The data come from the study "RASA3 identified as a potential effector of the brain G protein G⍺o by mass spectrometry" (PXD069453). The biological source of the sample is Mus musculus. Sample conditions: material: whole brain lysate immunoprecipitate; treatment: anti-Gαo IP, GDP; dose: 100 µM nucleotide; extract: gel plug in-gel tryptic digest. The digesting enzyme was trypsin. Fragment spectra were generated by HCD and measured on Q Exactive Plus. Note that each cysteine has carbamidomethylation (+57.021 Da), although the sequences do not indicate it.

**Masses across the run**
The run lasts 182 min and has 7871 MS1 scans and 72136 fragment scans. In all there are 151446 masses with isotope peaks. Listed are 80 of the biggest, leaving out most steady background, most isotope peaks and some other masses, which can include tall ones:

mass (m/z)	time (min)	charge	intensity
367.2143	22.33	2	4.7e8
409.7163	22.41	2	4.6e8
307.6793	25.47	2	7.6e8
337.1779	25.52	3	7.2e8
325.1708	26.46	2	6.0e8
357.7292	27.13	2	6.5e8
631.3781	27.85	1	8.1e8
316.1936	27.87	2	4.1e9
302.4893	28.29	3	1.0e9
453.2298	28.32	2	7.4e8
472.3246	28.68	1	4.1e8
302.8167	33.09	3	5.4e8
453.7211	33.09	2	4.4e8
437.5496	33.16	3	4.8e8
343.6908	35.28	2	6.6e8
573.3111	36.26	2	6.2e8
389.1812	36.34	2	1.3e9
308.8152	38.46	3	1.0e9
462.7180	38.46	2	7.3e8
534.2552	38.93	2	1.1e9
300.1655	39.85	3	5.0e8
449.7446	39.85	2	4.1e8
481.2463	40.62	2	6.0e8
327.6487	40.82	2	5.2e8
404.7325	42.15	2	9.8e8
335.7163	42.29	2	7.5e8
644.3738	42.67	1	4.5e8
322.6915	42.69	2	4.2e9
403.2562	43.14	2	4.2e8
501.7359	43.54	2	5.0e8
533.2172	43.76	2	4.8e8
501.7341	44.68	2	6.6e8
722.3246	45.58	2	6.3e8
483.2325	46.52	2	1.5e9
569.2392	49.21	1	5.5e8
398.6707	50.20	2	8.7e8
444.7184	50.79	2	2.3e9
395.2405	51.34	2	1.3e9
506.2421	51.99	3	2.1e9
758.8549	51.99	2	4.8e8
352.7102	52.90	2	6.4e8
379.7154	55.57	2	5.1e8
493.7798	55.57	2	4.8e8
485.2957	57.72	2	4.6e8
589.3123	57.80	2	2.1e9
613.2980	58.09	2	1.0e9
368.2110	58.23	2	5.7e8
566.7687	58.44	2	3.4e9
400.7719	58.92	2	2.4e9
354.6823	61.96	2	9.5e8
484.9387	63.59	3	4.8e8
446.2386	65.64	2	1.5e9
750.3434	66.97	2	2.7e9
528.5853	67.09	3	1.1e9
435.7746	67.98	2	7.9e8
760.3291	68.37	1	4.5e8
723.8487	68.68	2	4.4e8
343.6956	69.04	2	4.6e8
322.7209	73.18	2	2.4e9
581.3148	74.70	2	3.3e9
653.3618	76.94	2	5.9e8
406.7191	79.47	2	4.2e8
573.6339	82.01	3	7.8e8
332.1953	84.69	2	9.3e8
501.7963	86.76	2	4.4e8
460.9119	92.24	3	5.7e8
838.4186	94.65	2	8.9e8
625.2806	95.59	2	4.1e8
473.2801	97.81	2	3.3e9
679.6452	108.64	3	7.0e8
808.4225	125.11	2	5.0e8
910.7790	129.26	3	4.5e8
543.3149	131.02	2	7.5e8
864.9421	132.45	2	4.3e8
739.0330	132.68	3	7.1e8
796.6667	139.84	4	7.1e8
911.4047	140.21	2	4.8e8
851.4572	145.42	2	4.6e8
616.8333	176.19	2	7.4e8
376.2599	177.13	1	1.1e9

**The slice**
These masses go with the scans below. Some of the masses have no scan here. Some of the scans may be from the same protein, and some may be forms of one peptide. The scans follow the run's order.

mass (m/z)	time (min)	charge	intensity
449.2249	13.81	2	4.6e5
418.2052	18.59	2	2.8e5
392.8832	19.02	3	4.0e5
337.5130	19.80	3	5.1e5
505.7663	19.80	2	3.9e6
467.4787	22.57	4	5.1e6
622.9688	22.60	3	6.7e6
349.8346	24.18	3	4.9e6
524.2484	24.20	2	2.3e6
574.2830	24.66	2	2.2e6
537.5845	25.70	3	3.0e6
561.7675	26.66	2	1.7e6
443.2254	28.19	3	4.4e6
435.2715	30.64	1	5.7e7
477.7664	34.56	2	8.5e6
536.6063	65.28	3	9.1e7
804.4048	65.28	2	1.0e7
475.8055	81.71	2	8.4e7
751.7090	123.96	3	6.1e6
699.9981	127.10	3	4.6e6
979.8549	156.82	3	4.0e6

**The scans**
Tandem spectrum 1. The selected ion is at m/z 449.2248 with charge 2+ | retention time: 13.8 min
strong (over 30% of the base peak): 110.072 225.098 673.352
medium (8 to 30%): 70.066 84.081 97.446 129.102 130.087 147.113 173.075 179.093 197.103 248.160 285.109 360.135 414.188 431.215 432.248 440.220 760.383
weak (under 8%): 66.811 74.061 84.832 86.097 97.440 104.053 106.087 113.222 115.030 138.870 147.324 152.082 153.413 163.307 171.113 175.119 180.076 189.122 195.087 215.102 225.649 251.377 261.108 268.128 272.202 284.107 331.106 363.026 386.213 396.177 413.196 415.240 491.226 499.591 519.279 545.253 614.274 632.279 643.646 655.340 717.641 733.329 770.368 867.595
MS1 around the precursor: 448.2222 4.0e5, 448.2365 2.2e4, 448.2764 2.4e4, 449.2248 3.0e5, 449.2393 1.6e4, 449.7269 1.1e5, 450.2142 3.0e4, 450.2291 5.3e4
What each peak is:
70.07 immonium P
74.06 immonium T
84.08 immonium K-NH3
110.07 immonium H
129.10 y1-H2O
130.09 y1-NH3
147.11 y1
197.10 a2
225.10 b2
248.16 y2
432.25 y4
440.22 precursor-H2O++
519.28 y5
545.25 b6-H2O
632.28 b7-H2O
655.34 y7-H2O
673.35 y7
733.33 b8-H2O
760.38 y8
Sequences that fit:
- HSPGSPSTK	99%
Source protein: Ankyrin-2 (Ank2, Q8C8R3)

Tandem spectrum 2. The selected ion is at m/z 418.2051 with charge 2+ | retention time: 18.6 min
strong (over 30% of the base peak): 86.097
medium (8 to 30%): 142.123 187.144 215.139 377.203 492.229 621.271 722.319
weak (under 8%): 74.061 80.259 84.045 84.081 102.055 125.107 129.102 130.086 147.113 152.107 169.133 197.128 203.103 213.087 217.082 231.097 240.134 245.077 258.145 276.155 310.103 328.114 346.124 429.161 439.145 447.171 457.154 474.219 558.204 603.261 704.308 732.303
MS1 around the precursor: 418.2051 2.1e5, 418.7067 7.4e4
What each peak is:
74.06 immonium T
84.05 immonium E-H2O
84.08 immonium K-NH3
86.10 immonium L/I
102.06 immonium E
129.10 y1-H2O
130.09 y1-NH3
147.11 y1
187.14 a2
197.13 b2-H2O
203.10 int(TE-CO)
213.09 int(TE-H2O)
215.14 b2
217.08 int(DT)
231.10 int(TE)
245.08 int(ED)
258.15 y2-H2O
276.16 y2
328.11 int(TED-H2O)
346.12 int(TED)
377.20 y3
447.17 int(TEDT)
474.22 y4-H2O
492.23 y4
603.26 y5-H2O
621.27 y5
704.31 y6-H2O
722.32 y6
Sequences that fit:
- LTEDTEK	99%
Source protein: Ankyrin-2 (Ank2, Q8C8R3)

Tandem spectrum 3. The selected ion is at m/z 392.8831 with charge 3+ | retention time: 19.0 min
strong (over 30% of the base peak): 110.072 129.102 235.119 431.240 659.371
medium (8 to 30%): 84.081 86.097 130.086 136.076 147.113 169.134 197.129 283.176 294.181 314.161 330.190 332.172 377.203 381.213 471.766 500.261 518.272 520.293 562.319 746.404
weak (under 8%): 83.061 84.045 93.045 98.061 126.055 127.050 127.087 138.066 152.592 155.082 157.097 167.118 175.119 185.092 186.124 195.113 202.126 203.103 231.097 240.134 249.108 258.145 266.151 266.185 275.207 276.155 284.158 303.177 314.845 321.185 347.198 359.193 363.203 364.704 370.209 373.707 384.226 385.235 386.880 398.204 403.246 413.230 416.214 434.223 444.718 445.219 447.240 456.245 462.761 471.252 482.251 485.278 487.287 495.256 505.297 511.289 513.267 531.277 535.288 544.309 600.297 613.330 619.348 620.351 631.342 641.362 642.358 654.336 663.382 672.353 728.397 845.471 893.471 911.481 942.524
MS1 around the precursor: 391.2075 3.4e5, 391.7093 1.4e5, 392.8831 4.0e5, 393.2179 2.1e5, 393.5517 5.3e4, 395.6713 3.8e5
What each peak is:
84.05 immonium E-H2O
84.08 immonium K-NH3
110.07 immonium H
127.09 int(PG-CO)
129.10 y1-H2O
130.09 y1-NH3
147.11 y1
155.08 int(PG)
157.10 int(SP-CO)
167.12 int(PP-CO)
169.13 int(PV-CO)
185.09 int(SP)
186.12 int(GK)
195.11 int(PP)
197.13 int(PV)
203.10 int(TE-CO)
231.10 int(TE)
235.12 b2
258.15 y2-H2O
266.15 int(PVS-H2O)
276.16 y2
283.18 int(PGK)
284.16 int(PVS)
294.18 int(PPV)
314.16 b3-H2O
314.85 y9+++
321.19 y6-H2O++
330.19 y6++
332.17 b3
347.20 y10+++
359.19 y3-H2O
364.70 y7-H2O++
370.21 int(SPGK)
373.71 y7++
377.20 y3
381.21 int(PPVS)
384.23 int(PGKT)
386.88 precursor-H2O+++
403.25 a4
413.23 b4-H2O
416.21 int(GKTE)
431.24 b4
462.76 y9-H2O++
471.77 y9++
487.29 y4-H2O
500.26 b5-H2O
505.30 y4
511.29 y10-H2O++
513.27 int(PGKTE)
518.27 b5
520.29 y10++
535.29 int(PPVSPG)
544.31 y5-H2O
562.32 y5
641.36 y6-H2O
654.34 b7-H2O
659.37 y6
672.35 b7
728.40 y7-H2O
746.40 y7
845.47 y8
942.52 y9
Sequences that fit:
- HPPVSPGKTEK	99%
Source protein: Ankyrin-2 (Ank2, Q8C8R3)

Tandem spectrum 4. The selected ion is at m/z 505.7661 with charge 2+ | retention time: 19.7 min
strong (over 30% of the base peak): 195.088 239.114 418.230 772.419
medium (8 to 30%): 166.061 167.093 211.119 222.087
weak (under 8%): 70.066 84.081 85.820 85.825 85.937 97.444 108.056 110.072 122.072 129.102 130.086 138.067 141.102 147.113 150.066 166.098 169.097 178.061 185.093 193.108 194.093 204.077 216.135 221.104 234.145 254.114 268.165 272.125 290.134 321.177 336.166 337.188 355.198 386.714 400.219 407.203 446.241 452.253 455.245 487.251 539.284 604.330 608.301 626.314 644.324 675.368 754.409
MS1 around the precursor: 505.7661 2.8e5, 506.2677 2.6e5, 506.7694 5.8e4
What each peak is:
70.07 immonium P
84.08 immonium K-NH3
110.07 immonium H
129.10 y1-H2O
130.09 y1-NH3
141.10 int(PA-CO)
147.11 y1
169.10 int(PA)
185.09 int(SP)
211.12 a2
216.14 y2-H2O
221.10 b2-H2O
234.15 y2
239.11 b2
254.11 int(SPS-H2O)
268.17 int(PAV)
272.13 int(SPS)
321.18 y3
336.17 b3
355.20 int(PAVS)
386.71 y8++
400.22 y4-H2O
407.20 b4
418.23 y4
446.24 y9-H2O++
452.25 int(PAVSP)
455.25 y9++
487.25 y5-H2O
539.28 int(PAVSPS)
604.33 y6
675.37 y7
754.41 y8-H2O
772.42 y8
Sequences that fit:
- THPAVSPSSK	99%
Source protein: Ankyrin-2 (Ank2, Q8C8R3)

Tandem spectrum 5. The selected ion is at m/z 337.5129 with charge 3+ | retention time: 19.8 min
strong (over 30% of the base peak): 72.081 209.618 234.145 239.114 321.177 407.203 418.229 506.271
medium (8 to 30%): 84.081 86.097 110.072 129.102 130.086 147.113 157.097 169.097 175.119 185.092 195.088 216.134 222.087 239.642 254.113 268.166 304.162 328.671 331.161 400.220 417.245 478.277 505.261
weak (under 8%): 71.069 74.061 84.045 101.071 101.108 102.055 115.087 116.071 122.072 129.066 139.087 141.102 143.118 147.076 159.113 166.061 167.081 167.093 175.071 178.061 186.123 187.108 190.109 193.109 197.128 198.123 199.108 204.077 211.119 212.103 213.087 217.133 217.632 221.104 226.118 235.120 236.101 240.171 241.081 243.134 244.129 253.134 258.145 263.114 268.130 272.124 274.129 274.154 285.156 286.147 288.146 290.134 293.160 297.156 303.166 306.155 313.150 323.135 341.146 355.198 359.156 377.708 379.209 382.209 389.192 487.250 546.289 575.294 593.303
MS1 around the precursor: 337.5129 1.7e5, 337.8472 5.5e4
The same neutral mass as scan 4, at another charge and at about the same time. Recurring here: scan 4's b2, b4, y1, y2, y3 and y4.
What each peak is:
72.08 immonium V
74.06 y1++
84.08 immonium K-NH3
101.11 immonium K
110.07 immonium H
129.10 y1-H2O
130.09 y1-NH3
141.10 int(PA-CO)
147.08 int(SS-CO)
147.11 y1
157.10 int(SP-CO)
159.11 int(VS-CO)
167.08 int(SP-H2O)
169.10 int(PA)
175.07 int(SS)
185.09 int(SP)
187.11 int(VS)
209.62 y4++
211.12 a2
216.13 y2-H2O
221.10 b2-H2O
234.15 y2
235.12 int(HP)
239.11 b2
244.13 y5-H2O++
253.13 y5++
254.11 int(SPS-H2O)
258.15 y8+++
268.17 int(PAV)
272.12 int(SPS)
297.16 b6++
303.17 y3-H2O
306.16 int(HPA)
321.18 y3
355.20 int(PAVS)
359.16 int(SPSS)
377.71 y8-H2O++
379.21 a4
400.22 y4-H2O
407.20 b4
418.23 y4
478.28 a5
487.25 y5-H2O
505.26 y5
506.27 b5
575.29 b6-H2O
593.30 b6
Sequences that fit:
- THPAVSPSSK	99%
Source protein: Ankyrin-2 (Ank2, Q8C8R3)

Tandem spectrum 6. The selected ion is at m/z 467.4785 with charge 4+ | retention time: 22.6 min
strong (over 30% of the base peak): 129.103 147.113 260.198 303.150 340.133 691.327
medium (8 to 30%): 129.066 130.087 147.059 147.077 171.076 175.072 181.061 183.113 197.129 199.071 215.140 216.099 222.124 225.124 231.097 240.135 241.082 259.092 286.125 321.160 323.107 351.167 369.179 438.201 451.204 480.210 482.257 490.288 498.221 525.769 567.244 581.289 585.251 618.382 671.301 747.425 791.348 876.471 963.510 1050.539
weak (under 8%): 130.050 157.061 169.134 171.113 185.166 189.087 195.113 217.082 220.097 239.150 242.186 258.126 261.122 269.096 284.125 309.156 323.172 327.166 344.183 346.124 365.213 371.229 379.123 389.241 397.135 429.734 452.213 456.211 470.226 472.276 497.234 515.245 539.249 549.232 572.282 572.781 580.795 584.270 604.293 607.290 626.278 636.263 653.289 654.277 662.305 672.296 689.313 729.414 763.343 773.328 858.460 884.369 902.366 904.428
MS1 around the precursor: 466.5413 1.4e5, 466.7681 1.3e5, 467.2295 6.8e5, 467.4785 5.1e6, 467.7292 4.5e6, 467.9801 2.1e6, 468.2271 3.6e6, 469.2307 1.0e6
What each peak is:
129.10 y1-H2O
130.09 y1-NH3
147.11 y1
239.15 b2-H2O
240.14 b2-NH3
242.19 y2-H2O
258.13 b4++
260.20 y2
344.18 int(TEL)
346.12 int(EES)
365.21 y6-H2O++
369.18 b3-NH3
371.23 y3-H2O
389.24 y3
429.73 y7-H2O++
472.28 y4-H2O
482.26 y8++
490.29 y4
497.23 b4-H2O
498.22 b4-NH3
515.25 b4
525.77 y9++
580.80 y10-H2O++
581.29 y10-NH3++
584.27 b5-H2O
585.25 b5-NH3
618.38 y5
671.30 b6-H2O
672.30 b6-NH3
689.31 b6
729.41 y6-H2O
747.43 y6
858.46 y7-H2O
876.47 y7
963.51 y8
1050.54 y9
Sequences that fit:
- QKEESSQSSEEKTELK	99%
Source protein: Ankyrin-2 (Ank2, Q8C8R3)

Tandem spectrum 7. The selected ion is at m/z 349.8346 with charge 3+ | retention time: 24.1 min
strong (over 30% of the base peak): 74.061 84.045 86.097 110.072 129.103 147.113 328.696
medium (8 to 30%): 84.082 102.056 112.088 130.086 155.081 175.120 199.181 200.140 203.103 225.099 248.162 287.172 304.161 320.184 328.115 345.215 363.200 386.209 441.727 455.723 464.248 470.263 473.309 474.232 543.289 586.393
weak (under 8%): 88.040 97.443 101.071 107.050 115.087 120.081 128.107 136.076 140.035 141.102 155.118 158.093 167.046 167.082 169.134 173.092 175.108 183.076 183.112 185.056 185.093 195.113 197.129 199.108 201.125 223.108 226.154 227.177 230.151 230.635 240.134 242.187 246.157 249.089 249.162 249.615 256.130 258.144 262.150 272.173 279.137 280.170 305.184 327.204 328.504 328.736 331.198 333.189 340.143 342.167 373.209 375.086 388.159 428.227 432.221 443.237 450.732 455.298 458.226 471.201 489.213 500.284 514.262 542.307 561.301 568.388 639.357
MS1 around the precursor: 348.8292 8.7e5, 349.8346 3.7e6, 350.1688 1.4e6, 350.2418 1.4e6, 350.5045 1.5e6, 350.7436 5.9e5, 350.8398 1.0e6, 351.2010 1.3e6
What each peak is:
84.05 immonium E-H2O
88.04 immonium D
102.06 immonium E
112.09 immonium R-NH3
158.09 y1-NH3
175.12 y1
230.64 y3++
249.09 a2
280.17 y4++
304.16 y2
320.18 y5-NH3++
328.12 b3-CH4SO
328.50 precursor-CH4SO+++
328.70 y5++
386.21 y6++
441.73 y7-H2O++
443.24 y3-NH3
450.73 y7++
542.31 y4-NH3
639.36 y5-NH3
Sequences that fit:
- M[+15.9949]EDPVRER	99%
Source protein: Ankyrin-2 (Ank2, Q8C8R3)

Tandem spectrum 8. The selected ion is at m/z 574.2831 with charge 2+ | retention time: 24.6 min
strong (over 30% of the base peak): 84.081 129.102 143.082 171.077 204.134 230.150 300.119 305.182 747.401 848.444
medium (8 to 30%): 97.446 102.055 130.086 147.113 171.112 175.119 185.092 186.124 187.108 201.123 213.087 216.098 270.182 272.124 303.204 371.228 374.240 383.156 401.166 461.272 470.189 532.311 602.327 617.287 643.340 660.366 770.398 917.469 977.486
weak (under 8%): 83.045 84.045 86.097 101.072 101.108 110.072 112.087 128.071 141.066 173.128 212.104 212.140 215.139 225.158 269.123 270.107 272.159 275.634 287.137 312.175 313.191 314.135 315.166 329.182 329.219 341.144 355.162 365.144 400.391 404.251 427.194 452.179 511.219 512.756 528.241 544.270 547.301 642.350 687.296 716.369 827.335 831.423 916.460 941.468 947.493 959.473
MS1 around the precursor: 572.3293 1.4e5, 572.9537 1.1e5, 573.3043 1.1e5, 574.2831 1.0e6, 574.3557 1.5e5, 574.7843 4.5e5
What each peak is:
84.05 immonium E-H2O
84.08 immonium K-NH3
101.07 immonium Q
101.11 immonium K
102.06 immonium E
129.10 y1-H2O
130.09 y1-NH3
143.08 a2
147.11 y1
171.08 b2
171.11 int(AV)
186.12 y2-H2O
187.11 y2-NH3
204.13 y2
216.10 int(SQ)
269.12 int(SQA-H2O)
272.12 a3
287.14 int(SQA)
300.12 b3
303.20 y3
315.17 int(SAVG)
329.18 int(ASAV)
374.24 y4
383.16 b4-H2O
401.17 b4
461.27 y5
470.19 b5-H2O
532.31 y6
643.34 y7-NH3
660.37 y7
687.30 b7
747.40 y8
831.42 y9-NH3
848.44 y9
959.47 y10-H2O
977.49 y10
Sequences that fit:
- [+26.0157]-SGETSQASAVGK	85%
- anything else	15%
Source protein: Ankyrin-2 (Ank2, Q8C8R3)

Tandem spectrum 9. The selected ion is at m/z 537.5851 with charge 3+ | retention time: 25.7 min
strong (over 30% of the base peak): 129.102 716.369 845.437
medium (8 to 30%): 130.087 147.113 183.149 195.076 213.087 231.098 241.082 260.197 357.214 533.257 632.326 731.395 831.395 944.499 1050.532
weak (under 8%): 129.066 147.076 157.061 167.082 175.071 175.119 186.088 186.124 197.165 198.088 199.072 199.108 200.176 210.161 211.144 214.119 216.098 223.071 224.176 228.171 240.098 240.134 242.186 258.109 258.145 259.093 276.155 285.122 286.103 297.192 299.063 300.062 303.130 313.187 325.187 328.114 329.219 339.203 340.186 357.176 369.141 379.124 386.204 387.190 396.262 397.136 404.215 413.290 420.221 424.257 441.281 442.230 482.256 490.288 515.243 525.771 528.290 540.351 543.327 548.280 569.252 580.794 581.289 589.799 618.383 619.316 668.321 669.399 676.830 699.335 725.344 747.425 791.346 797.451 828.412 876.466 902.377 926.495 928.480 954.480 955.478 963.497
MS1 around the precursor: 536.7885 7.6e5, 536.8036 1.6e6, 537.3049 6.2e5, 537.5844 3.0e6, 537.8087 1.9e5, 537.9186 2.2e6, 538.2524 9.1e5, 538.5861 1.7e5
Compared with scan 6, this peptide measures about 256.15 Da lighter. Shared peaks include scan 6's y4, y5, y6, y7, y8, y8++, y9 and y9++. Moved by the same mass: that scan's b4 to 259.09 (b2 here).
What each peak is:
129.10 y1-H2O
130.09 y1-NH3
147.11 y1
231.10 a2
241.08 b2-H2O
259.09 b2
260.20 y2
328.11 b3-H2O
482.26 y8++
490.29 y4
525.77 y9++
580.79 y10-H2O++
581.29 y10-NH3++
589.80 y10++
618.38 y5
668.32 y12-NH3++
676.83 y12++
747.43 y6
876.47 y7
963.50 y8
1050.53 y9
Sequences that fit:
- EESSQSSEEKTELK	99%
Source protein: Ankyrin-2 (Ank2, Q8C8R3)
Apparently also in the isolation window: KLDPAQSASR/2 at m/z 536.79, with y1 175.12, b2 242.19, b3 357.21, y4 420.22, y5 548.28, y6 619.32, y7 716.37, y8 831.40

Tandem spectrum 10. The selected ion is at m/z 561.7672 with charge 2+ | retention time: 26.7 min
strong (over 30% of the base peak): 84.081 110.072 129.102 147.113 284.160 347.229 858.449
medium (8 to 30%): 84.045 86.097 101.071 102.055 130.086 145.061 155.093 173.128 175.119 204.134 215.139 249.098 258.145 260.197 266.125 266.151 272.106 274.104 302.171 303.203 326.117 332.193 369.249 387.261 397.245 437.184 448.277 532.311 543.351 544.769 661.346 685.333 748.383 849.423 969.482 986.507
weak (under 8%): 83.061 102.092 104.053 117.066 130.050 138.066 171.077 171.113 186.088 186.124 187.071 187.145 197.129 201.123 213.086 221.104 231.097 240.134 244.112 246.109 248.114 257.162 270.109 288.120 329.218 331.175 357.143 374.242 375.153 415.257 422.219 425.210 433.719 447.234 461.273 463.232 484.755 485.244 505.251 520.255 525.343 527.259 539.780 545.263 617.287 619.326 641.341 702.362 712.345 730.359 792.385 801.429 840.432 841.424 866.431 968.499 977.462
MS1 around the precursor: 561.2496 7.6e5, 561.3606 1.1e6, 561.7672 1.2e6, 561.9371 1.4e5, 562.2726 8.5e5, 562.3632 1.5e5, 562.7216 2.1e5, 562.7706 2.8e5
Relative to scan 8, the neutral mass is about 25.03 Da lighter. Recurring here: that scan's y1, y2, y3, y4, y5 and y6.
What each peak is:
84.05 immonium E-H2O
84.08 immonium K-NH3
102.06 immonium E
117.07 a2
129.10 y1-H2O
130.09 y1-NH3
145.06 b2
147.11 y1
186.12 y2-H2O
204.13 y2
246.11 a3
258.15 y6-NH3++
270.11 int(GET-H2O)
274.10 b3
288.12 int(GET)
303.20 y3
331.18 y7++
357.14 b4-H2O
374.24 y4
375.15 b4
461.27 y5
532.31 y6
661.35 y7
748.38 y8
849.42 y9
Sequences that fit:
- SGETSQ[+0.9840]ASAVGK	99%
Source protein: Ankyrin-2 (Ank2, Q8C8R3)

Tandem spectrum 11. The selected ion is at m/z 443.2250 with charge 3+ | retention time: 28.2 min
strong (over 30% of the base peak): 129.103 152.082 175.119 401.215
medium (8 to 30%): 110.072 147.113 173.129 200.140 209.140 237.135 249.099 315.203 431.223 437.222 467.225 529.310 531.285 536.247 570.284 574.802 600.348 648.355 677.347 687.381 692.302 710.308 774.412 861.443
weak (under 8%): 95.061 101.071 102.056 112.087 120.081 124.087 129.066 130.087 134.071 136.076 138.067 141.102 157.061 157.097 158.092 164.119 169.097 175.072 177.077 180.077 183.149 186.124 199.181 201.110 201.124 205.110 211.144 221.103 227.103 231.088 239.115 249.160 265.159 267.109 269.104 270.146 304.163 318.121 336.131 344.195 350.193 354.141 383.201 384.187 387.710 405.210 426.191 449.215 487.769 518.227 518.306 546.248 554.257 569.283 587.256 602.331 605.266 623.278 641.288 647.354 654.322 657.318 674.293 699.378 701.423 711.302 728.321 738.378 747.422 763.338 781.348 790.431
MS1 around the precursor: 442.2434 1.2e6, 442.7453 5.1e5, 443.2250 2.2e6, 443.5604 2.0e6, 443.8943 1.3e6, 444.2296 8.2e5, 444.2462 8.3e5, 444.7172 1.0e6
What each peak is:
102.06 immonium E
110.07 immonium H
112.09 immonium R-NH3
152.08 a1
157.06 int(SS-H2O)
158.09 y1-NH3
173.13 int(SL-CO)
175.07 int(SS)
175.12 y1
180.08 b1
200.14 int(AK)
201.11 y3++
201.12 int(SL)
227.10 int(PE)
239.12 a2
249.10 b2-H2O
265.16 y4++
267.11 b2
304.16 y2
336.13 b3-H2O
344.20 y6++
354.14 b3
383.20 y3-H2O
384.19 y3-NH3
387.71 y7++
401.22 y3
431.22 y8++
437.22 precursor-H2O+++
449.22 b4-H2O
467.23 b4
487.77 y9++
529.31 y4
531.29 y10++
536.25 b5-H2O
554.26 b5
574.80 y11++
600.35 y5
623.28 b6-H2O
641.29 b6
687.38 y6
710.31 b7-H2O
728.32 b7
774.41 y7
781.35 b8-H2O
861.44 y8
Sequences that fit:
- [+42.0106]-HSSLSSSAKPER	90%
Source protein: Ankyrin-2 (Ank2, Q8C8R3)

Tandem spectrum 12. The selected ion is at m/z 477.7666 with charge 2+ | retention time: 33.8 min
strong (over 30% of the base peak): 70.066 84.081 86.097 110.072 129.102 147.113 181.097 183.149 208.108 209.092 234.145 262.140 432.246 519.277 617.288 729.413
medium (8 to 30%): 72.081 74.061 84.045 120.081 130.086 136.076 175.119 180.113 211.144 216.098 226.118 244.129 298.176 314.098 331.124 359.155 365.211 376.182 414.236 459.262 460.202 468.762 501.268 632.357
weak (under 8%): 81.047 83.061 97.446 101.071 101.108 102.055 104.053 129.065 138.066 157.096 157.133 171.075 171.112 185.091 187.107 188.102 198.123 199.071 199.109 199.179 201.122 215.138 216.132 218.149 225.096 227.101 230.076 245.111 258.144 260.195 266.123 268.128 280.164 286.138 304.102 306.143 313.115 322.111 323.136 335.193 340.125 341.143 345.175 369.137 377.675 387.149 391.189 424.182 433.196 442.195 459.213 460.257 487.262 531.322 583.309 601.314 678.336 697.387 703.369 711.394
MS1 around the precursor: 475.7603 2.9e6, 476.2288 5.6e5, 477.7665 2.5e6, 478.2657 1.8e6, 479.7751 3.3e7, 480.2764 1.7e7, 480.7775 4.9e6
What each peak is:
70.07 immonium P
74.06 immonium T
84.05 immonium Q-NH3
84.08 immonium K-NH3
86.10 immonium L/I
101.07 a1
101.11 immonium K
129.10 y1-H2O
130.09 y1-NH3
147.11 y1
157.10 int(SP-CO)
171.11 int(PT-CO)
181.10 int(PT-H2O)
183.15 int(PI-CO)
185.09 int(SP)
198.12 a2
199.11 int(PT)
201.12 int(IS)
208.11 b2-H2O
209.09 b2-NH3
211.14 int(PI)
216.13 y2-H2O
226.12 b2
234.15 y2
268.13 int(SPT-H2O)
280.16 int(PIS-H2O)
286.14 int(SPT)
298.18 int(PIS)
306.14 b3-NH3
335.19 y3
365.21 y7++
414.24 y4-H2O
432.25 y4
468.76 precursor-H2O++
501.27 y5-H2O
519.28 y5
583.31 int(PISPTS)
632.36 y6
729.41 y7
Sequences that fit:
- QPPISPTSK	99%
Source protein: Ankyrin-2 (Ank2, Q8C8R3)

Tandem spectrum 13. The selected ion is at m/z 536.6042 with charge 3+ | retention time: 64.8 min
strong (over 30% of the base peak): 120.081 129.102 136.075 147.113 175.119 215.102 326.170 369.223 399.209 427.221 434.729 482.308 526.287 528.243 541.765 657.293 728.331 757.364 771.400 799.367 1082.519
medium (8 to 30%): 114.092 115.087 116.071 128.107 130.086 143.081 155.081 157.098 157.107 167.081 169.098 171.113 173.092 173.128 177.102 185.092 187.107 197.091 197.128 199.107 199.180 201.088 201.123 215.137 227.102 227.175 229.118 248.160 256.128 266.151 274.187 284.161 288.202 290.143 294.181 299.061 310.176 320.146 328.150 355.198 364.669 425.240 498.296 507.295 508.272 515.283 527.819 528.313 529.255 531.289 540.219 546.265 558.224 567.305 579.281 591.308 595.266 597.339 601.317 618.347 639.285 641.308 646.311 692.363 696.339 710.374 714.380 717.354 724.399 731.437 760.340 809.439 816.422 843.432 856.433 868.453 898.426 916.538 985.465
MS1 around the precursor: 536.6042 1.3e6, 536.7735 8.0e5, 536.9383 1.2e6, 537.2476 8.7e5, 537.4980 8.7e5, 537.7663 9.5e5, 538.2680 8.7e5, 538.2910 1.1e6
What each peak is:
157.11 y1-H2O
171.11 a2
175.12 y1
199.11 b2
266.15 int(VPS-H2O)
284.16 int(VPS)
320.15 y5-H2O++
326.17 int(PEV)
328.15 b3
355.20 int(PSVA)
364.67 y6++
399.21 y3
425.24 int(PEVV)
427.22 b4
508.27 b5-H2O
526.29 b5
541.77 y10++
639.29 y5-H2O
657.29 y5
692.36 b7-H2O
710.37 b7
717.35 b14++
728.33 y6
799.37 y7
809.44 b8
898.43 y8
985.47 y9
1082.52 y10
Sequences that fit:
- TPEVVPSVAAEESHR	99%
Source protein: Ankyrin-2 (Ank2, Q8C8R3)

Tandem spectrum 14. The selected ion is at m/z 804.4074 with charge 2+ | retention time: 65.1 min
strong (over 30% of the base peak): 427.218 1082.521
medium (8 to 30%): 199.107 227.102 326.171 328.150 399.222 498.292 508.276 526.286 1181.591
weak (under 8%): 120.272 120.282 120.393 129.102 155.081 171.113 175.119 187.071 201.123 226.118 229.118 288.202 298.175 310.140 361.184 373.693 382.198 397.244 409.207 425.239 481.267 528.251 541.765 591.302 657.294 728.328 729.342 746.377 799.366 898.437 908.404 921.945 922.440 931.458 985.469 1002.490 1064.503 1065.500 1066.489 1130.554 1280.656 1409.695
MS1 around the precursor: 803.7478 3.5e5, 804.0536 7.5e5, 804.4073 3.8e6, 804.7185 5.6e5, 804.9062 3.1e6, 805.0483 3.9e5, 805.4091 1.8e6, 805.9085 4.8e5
Same neutral mass as scan 13, in a different charge state and at about the same time. Recurring here: scan 13's y1, y5, y6, y7, y8, y9, y10 and y10++.
What each peak is:
171.11 a2
175.12 y1
199.11 b2
201.12 int(EV-CO)
227.10 int(PE)
229.12 int(EV)
310.14 b3-H2O
326.17 int(PEV)
328.15 b3
399.22 a4
409.21 b4-H2O
425.24 int(PEVV)
427.22 b4
498.29 a5
508.28 b5-H2O
526.29 b5
528.25 y4
541.77 y10++
591.30 y11++
657.29 y5
728.33 y6
799.37 y7
898.44 y8
985.47 y9
1064.50 y10-H2O
1065.50 y10-NH3
1082.52 y10
1181.59 y11
1280.66 y12
1409.70 y13
Sequences that fit:
- TPEVVPSVAAEESHR	99%
Source protein: Ankyrin-2 (Ank2, Q8C8R3)

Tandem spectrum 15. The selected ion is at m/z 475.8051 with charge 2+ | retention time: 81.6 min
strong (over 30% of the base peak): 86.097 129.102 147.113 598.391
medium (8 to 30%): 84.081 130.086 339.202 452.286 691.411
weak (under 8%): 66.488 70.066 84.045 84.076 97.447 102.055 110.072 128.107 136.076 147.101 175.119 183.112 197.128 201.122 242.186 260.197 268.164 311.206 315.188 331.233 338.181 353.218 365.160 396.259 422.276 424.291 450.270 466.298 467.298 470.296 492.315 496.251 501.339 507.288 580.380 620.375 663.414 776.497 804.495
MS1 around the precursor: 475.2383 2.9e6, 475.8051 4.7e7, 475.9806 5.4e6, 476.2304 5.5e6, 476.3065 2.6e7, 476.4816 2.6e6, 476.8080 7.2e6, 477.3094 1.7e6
What each peak is:
70.07 immonium P
84.05 a1
84.08 immonium K-NH3
86.10 immonium L/I
129.10 y1-H2O
130.09 y1-NH3
147.11 y1
197.13 a2
242.19 y2-H2O
260.20 y2
268.16 int(PGL)
331.23 y3
339.20 int(PGLA)
353.22 b3
396.26 int(LKPG)
422.28 a4
450.27 b4
452.29 int(PGLAI)
501.34 y5
507.29 b5
598.39 y6
620.38 b6
663.41 a7
691.41 b7
776.50 a8
804.50 b8
Sequences that fit:
- [-17.0265]-QLKPGLAIK	99%
Source protein: Ankyrin-2 (Ank2, Q8C8R3)

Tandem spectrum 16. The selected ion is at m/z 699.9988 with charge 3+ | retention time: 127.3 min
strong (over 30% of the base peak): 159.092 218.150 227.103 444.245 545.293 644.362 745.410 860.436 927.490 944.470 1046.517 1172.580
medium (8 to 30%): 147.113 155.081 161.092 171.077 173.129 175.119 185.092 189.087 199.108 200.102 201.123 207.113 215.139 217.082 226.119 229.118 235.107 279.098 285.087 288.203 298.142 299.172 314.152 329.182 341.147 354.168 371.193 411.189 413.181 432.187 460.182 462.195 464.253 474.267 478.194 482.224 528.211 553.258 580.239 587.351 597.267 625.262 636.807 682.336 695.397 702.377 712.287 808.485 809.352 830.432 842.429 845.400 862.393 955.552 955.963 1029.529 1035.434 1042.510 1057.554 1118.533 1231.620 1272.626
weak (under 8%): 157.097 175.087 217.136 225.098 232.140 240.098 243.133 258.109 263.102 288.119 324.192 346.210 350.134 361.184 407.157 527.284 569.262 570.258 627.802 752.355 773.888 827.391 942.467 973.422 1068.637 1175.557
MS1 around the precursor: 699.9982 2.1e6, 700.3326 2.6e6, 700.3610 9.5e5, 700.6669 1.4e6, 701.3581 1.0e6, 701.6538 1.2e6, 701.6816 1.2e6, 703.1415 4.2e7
What each peak is:
147.11 y1
161.09 a2
171.08 b2-H2O
189.09 b2
773.89 y13++
973.42 y8-NH3
1118.53 y9
1231.62 y10
Sequences that fit:
- TSTDFSEVIKQELEDNDK	90%
Source protein: Ankyrin-2 (Ank2, Q8C8R3)

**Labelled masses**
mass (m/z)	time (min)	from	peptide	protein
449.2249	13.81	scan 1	HSPGSPSTK	Ank2
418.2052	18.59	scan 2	LTEDTEK	Ank2
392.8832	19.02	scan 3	HPPVSPGKTEK	Ank2
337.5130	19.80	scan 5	THPAVSPSSK	Ank2
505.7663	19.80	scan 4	THPAVSPSSK	Ank2
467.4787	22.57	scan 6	QKEESSQSSEEKTELK	Ank2
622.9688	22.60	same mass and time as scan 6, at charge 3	QKEESSQSSEEKTELK	Ank2
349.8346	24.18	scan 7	M[+15.9949]EDPVRER	Ank2
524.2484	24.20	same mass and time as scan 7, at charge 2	M[+15.9949]EDPVRER	Ank2
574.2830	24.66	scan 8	[+26.0157]-SGETSQASAVGK	Ank2
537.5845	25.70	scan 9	EESSQSSEEKTELK	Ank2
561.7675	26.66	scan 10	SGETSQ[+0.9840]ASAVGK	Ank2
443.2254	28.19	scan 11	[+42.0106]-HSSLSSSAKPER	Ank2
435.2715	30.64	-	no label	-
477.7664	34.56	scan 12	QPPISPTSK	Ank2
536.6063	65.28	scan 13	TPEVVPSVAAEESHR	Ank2
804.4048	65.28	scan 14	TPEVVPSVAAEESHR	Ank2
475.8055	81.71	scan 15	[-17.0265]-QLKPGLAIK	Ank2
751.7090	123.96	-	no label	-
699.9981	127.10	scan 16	TSTDFSEVIKQELEDNDK	Ank2
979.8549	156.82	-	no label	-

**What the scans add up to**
- Scans 1, 2, 3, 4, 5, 6, 7, 8, 9, 10, 11, 12, 13, 14, 15 and 16: 13 peptides of Ankyrin-2 (Ank2, Q8C8R3). These scans cover residues 1628-1639, 1660-1668, 1681-1696, 1772-1781, 1791-1802, 1838-1846, 1885-1895, 1932-1940, 2043-2050, 2059-2073, 2095-2112 and 2118-2124 of its 3898 residues.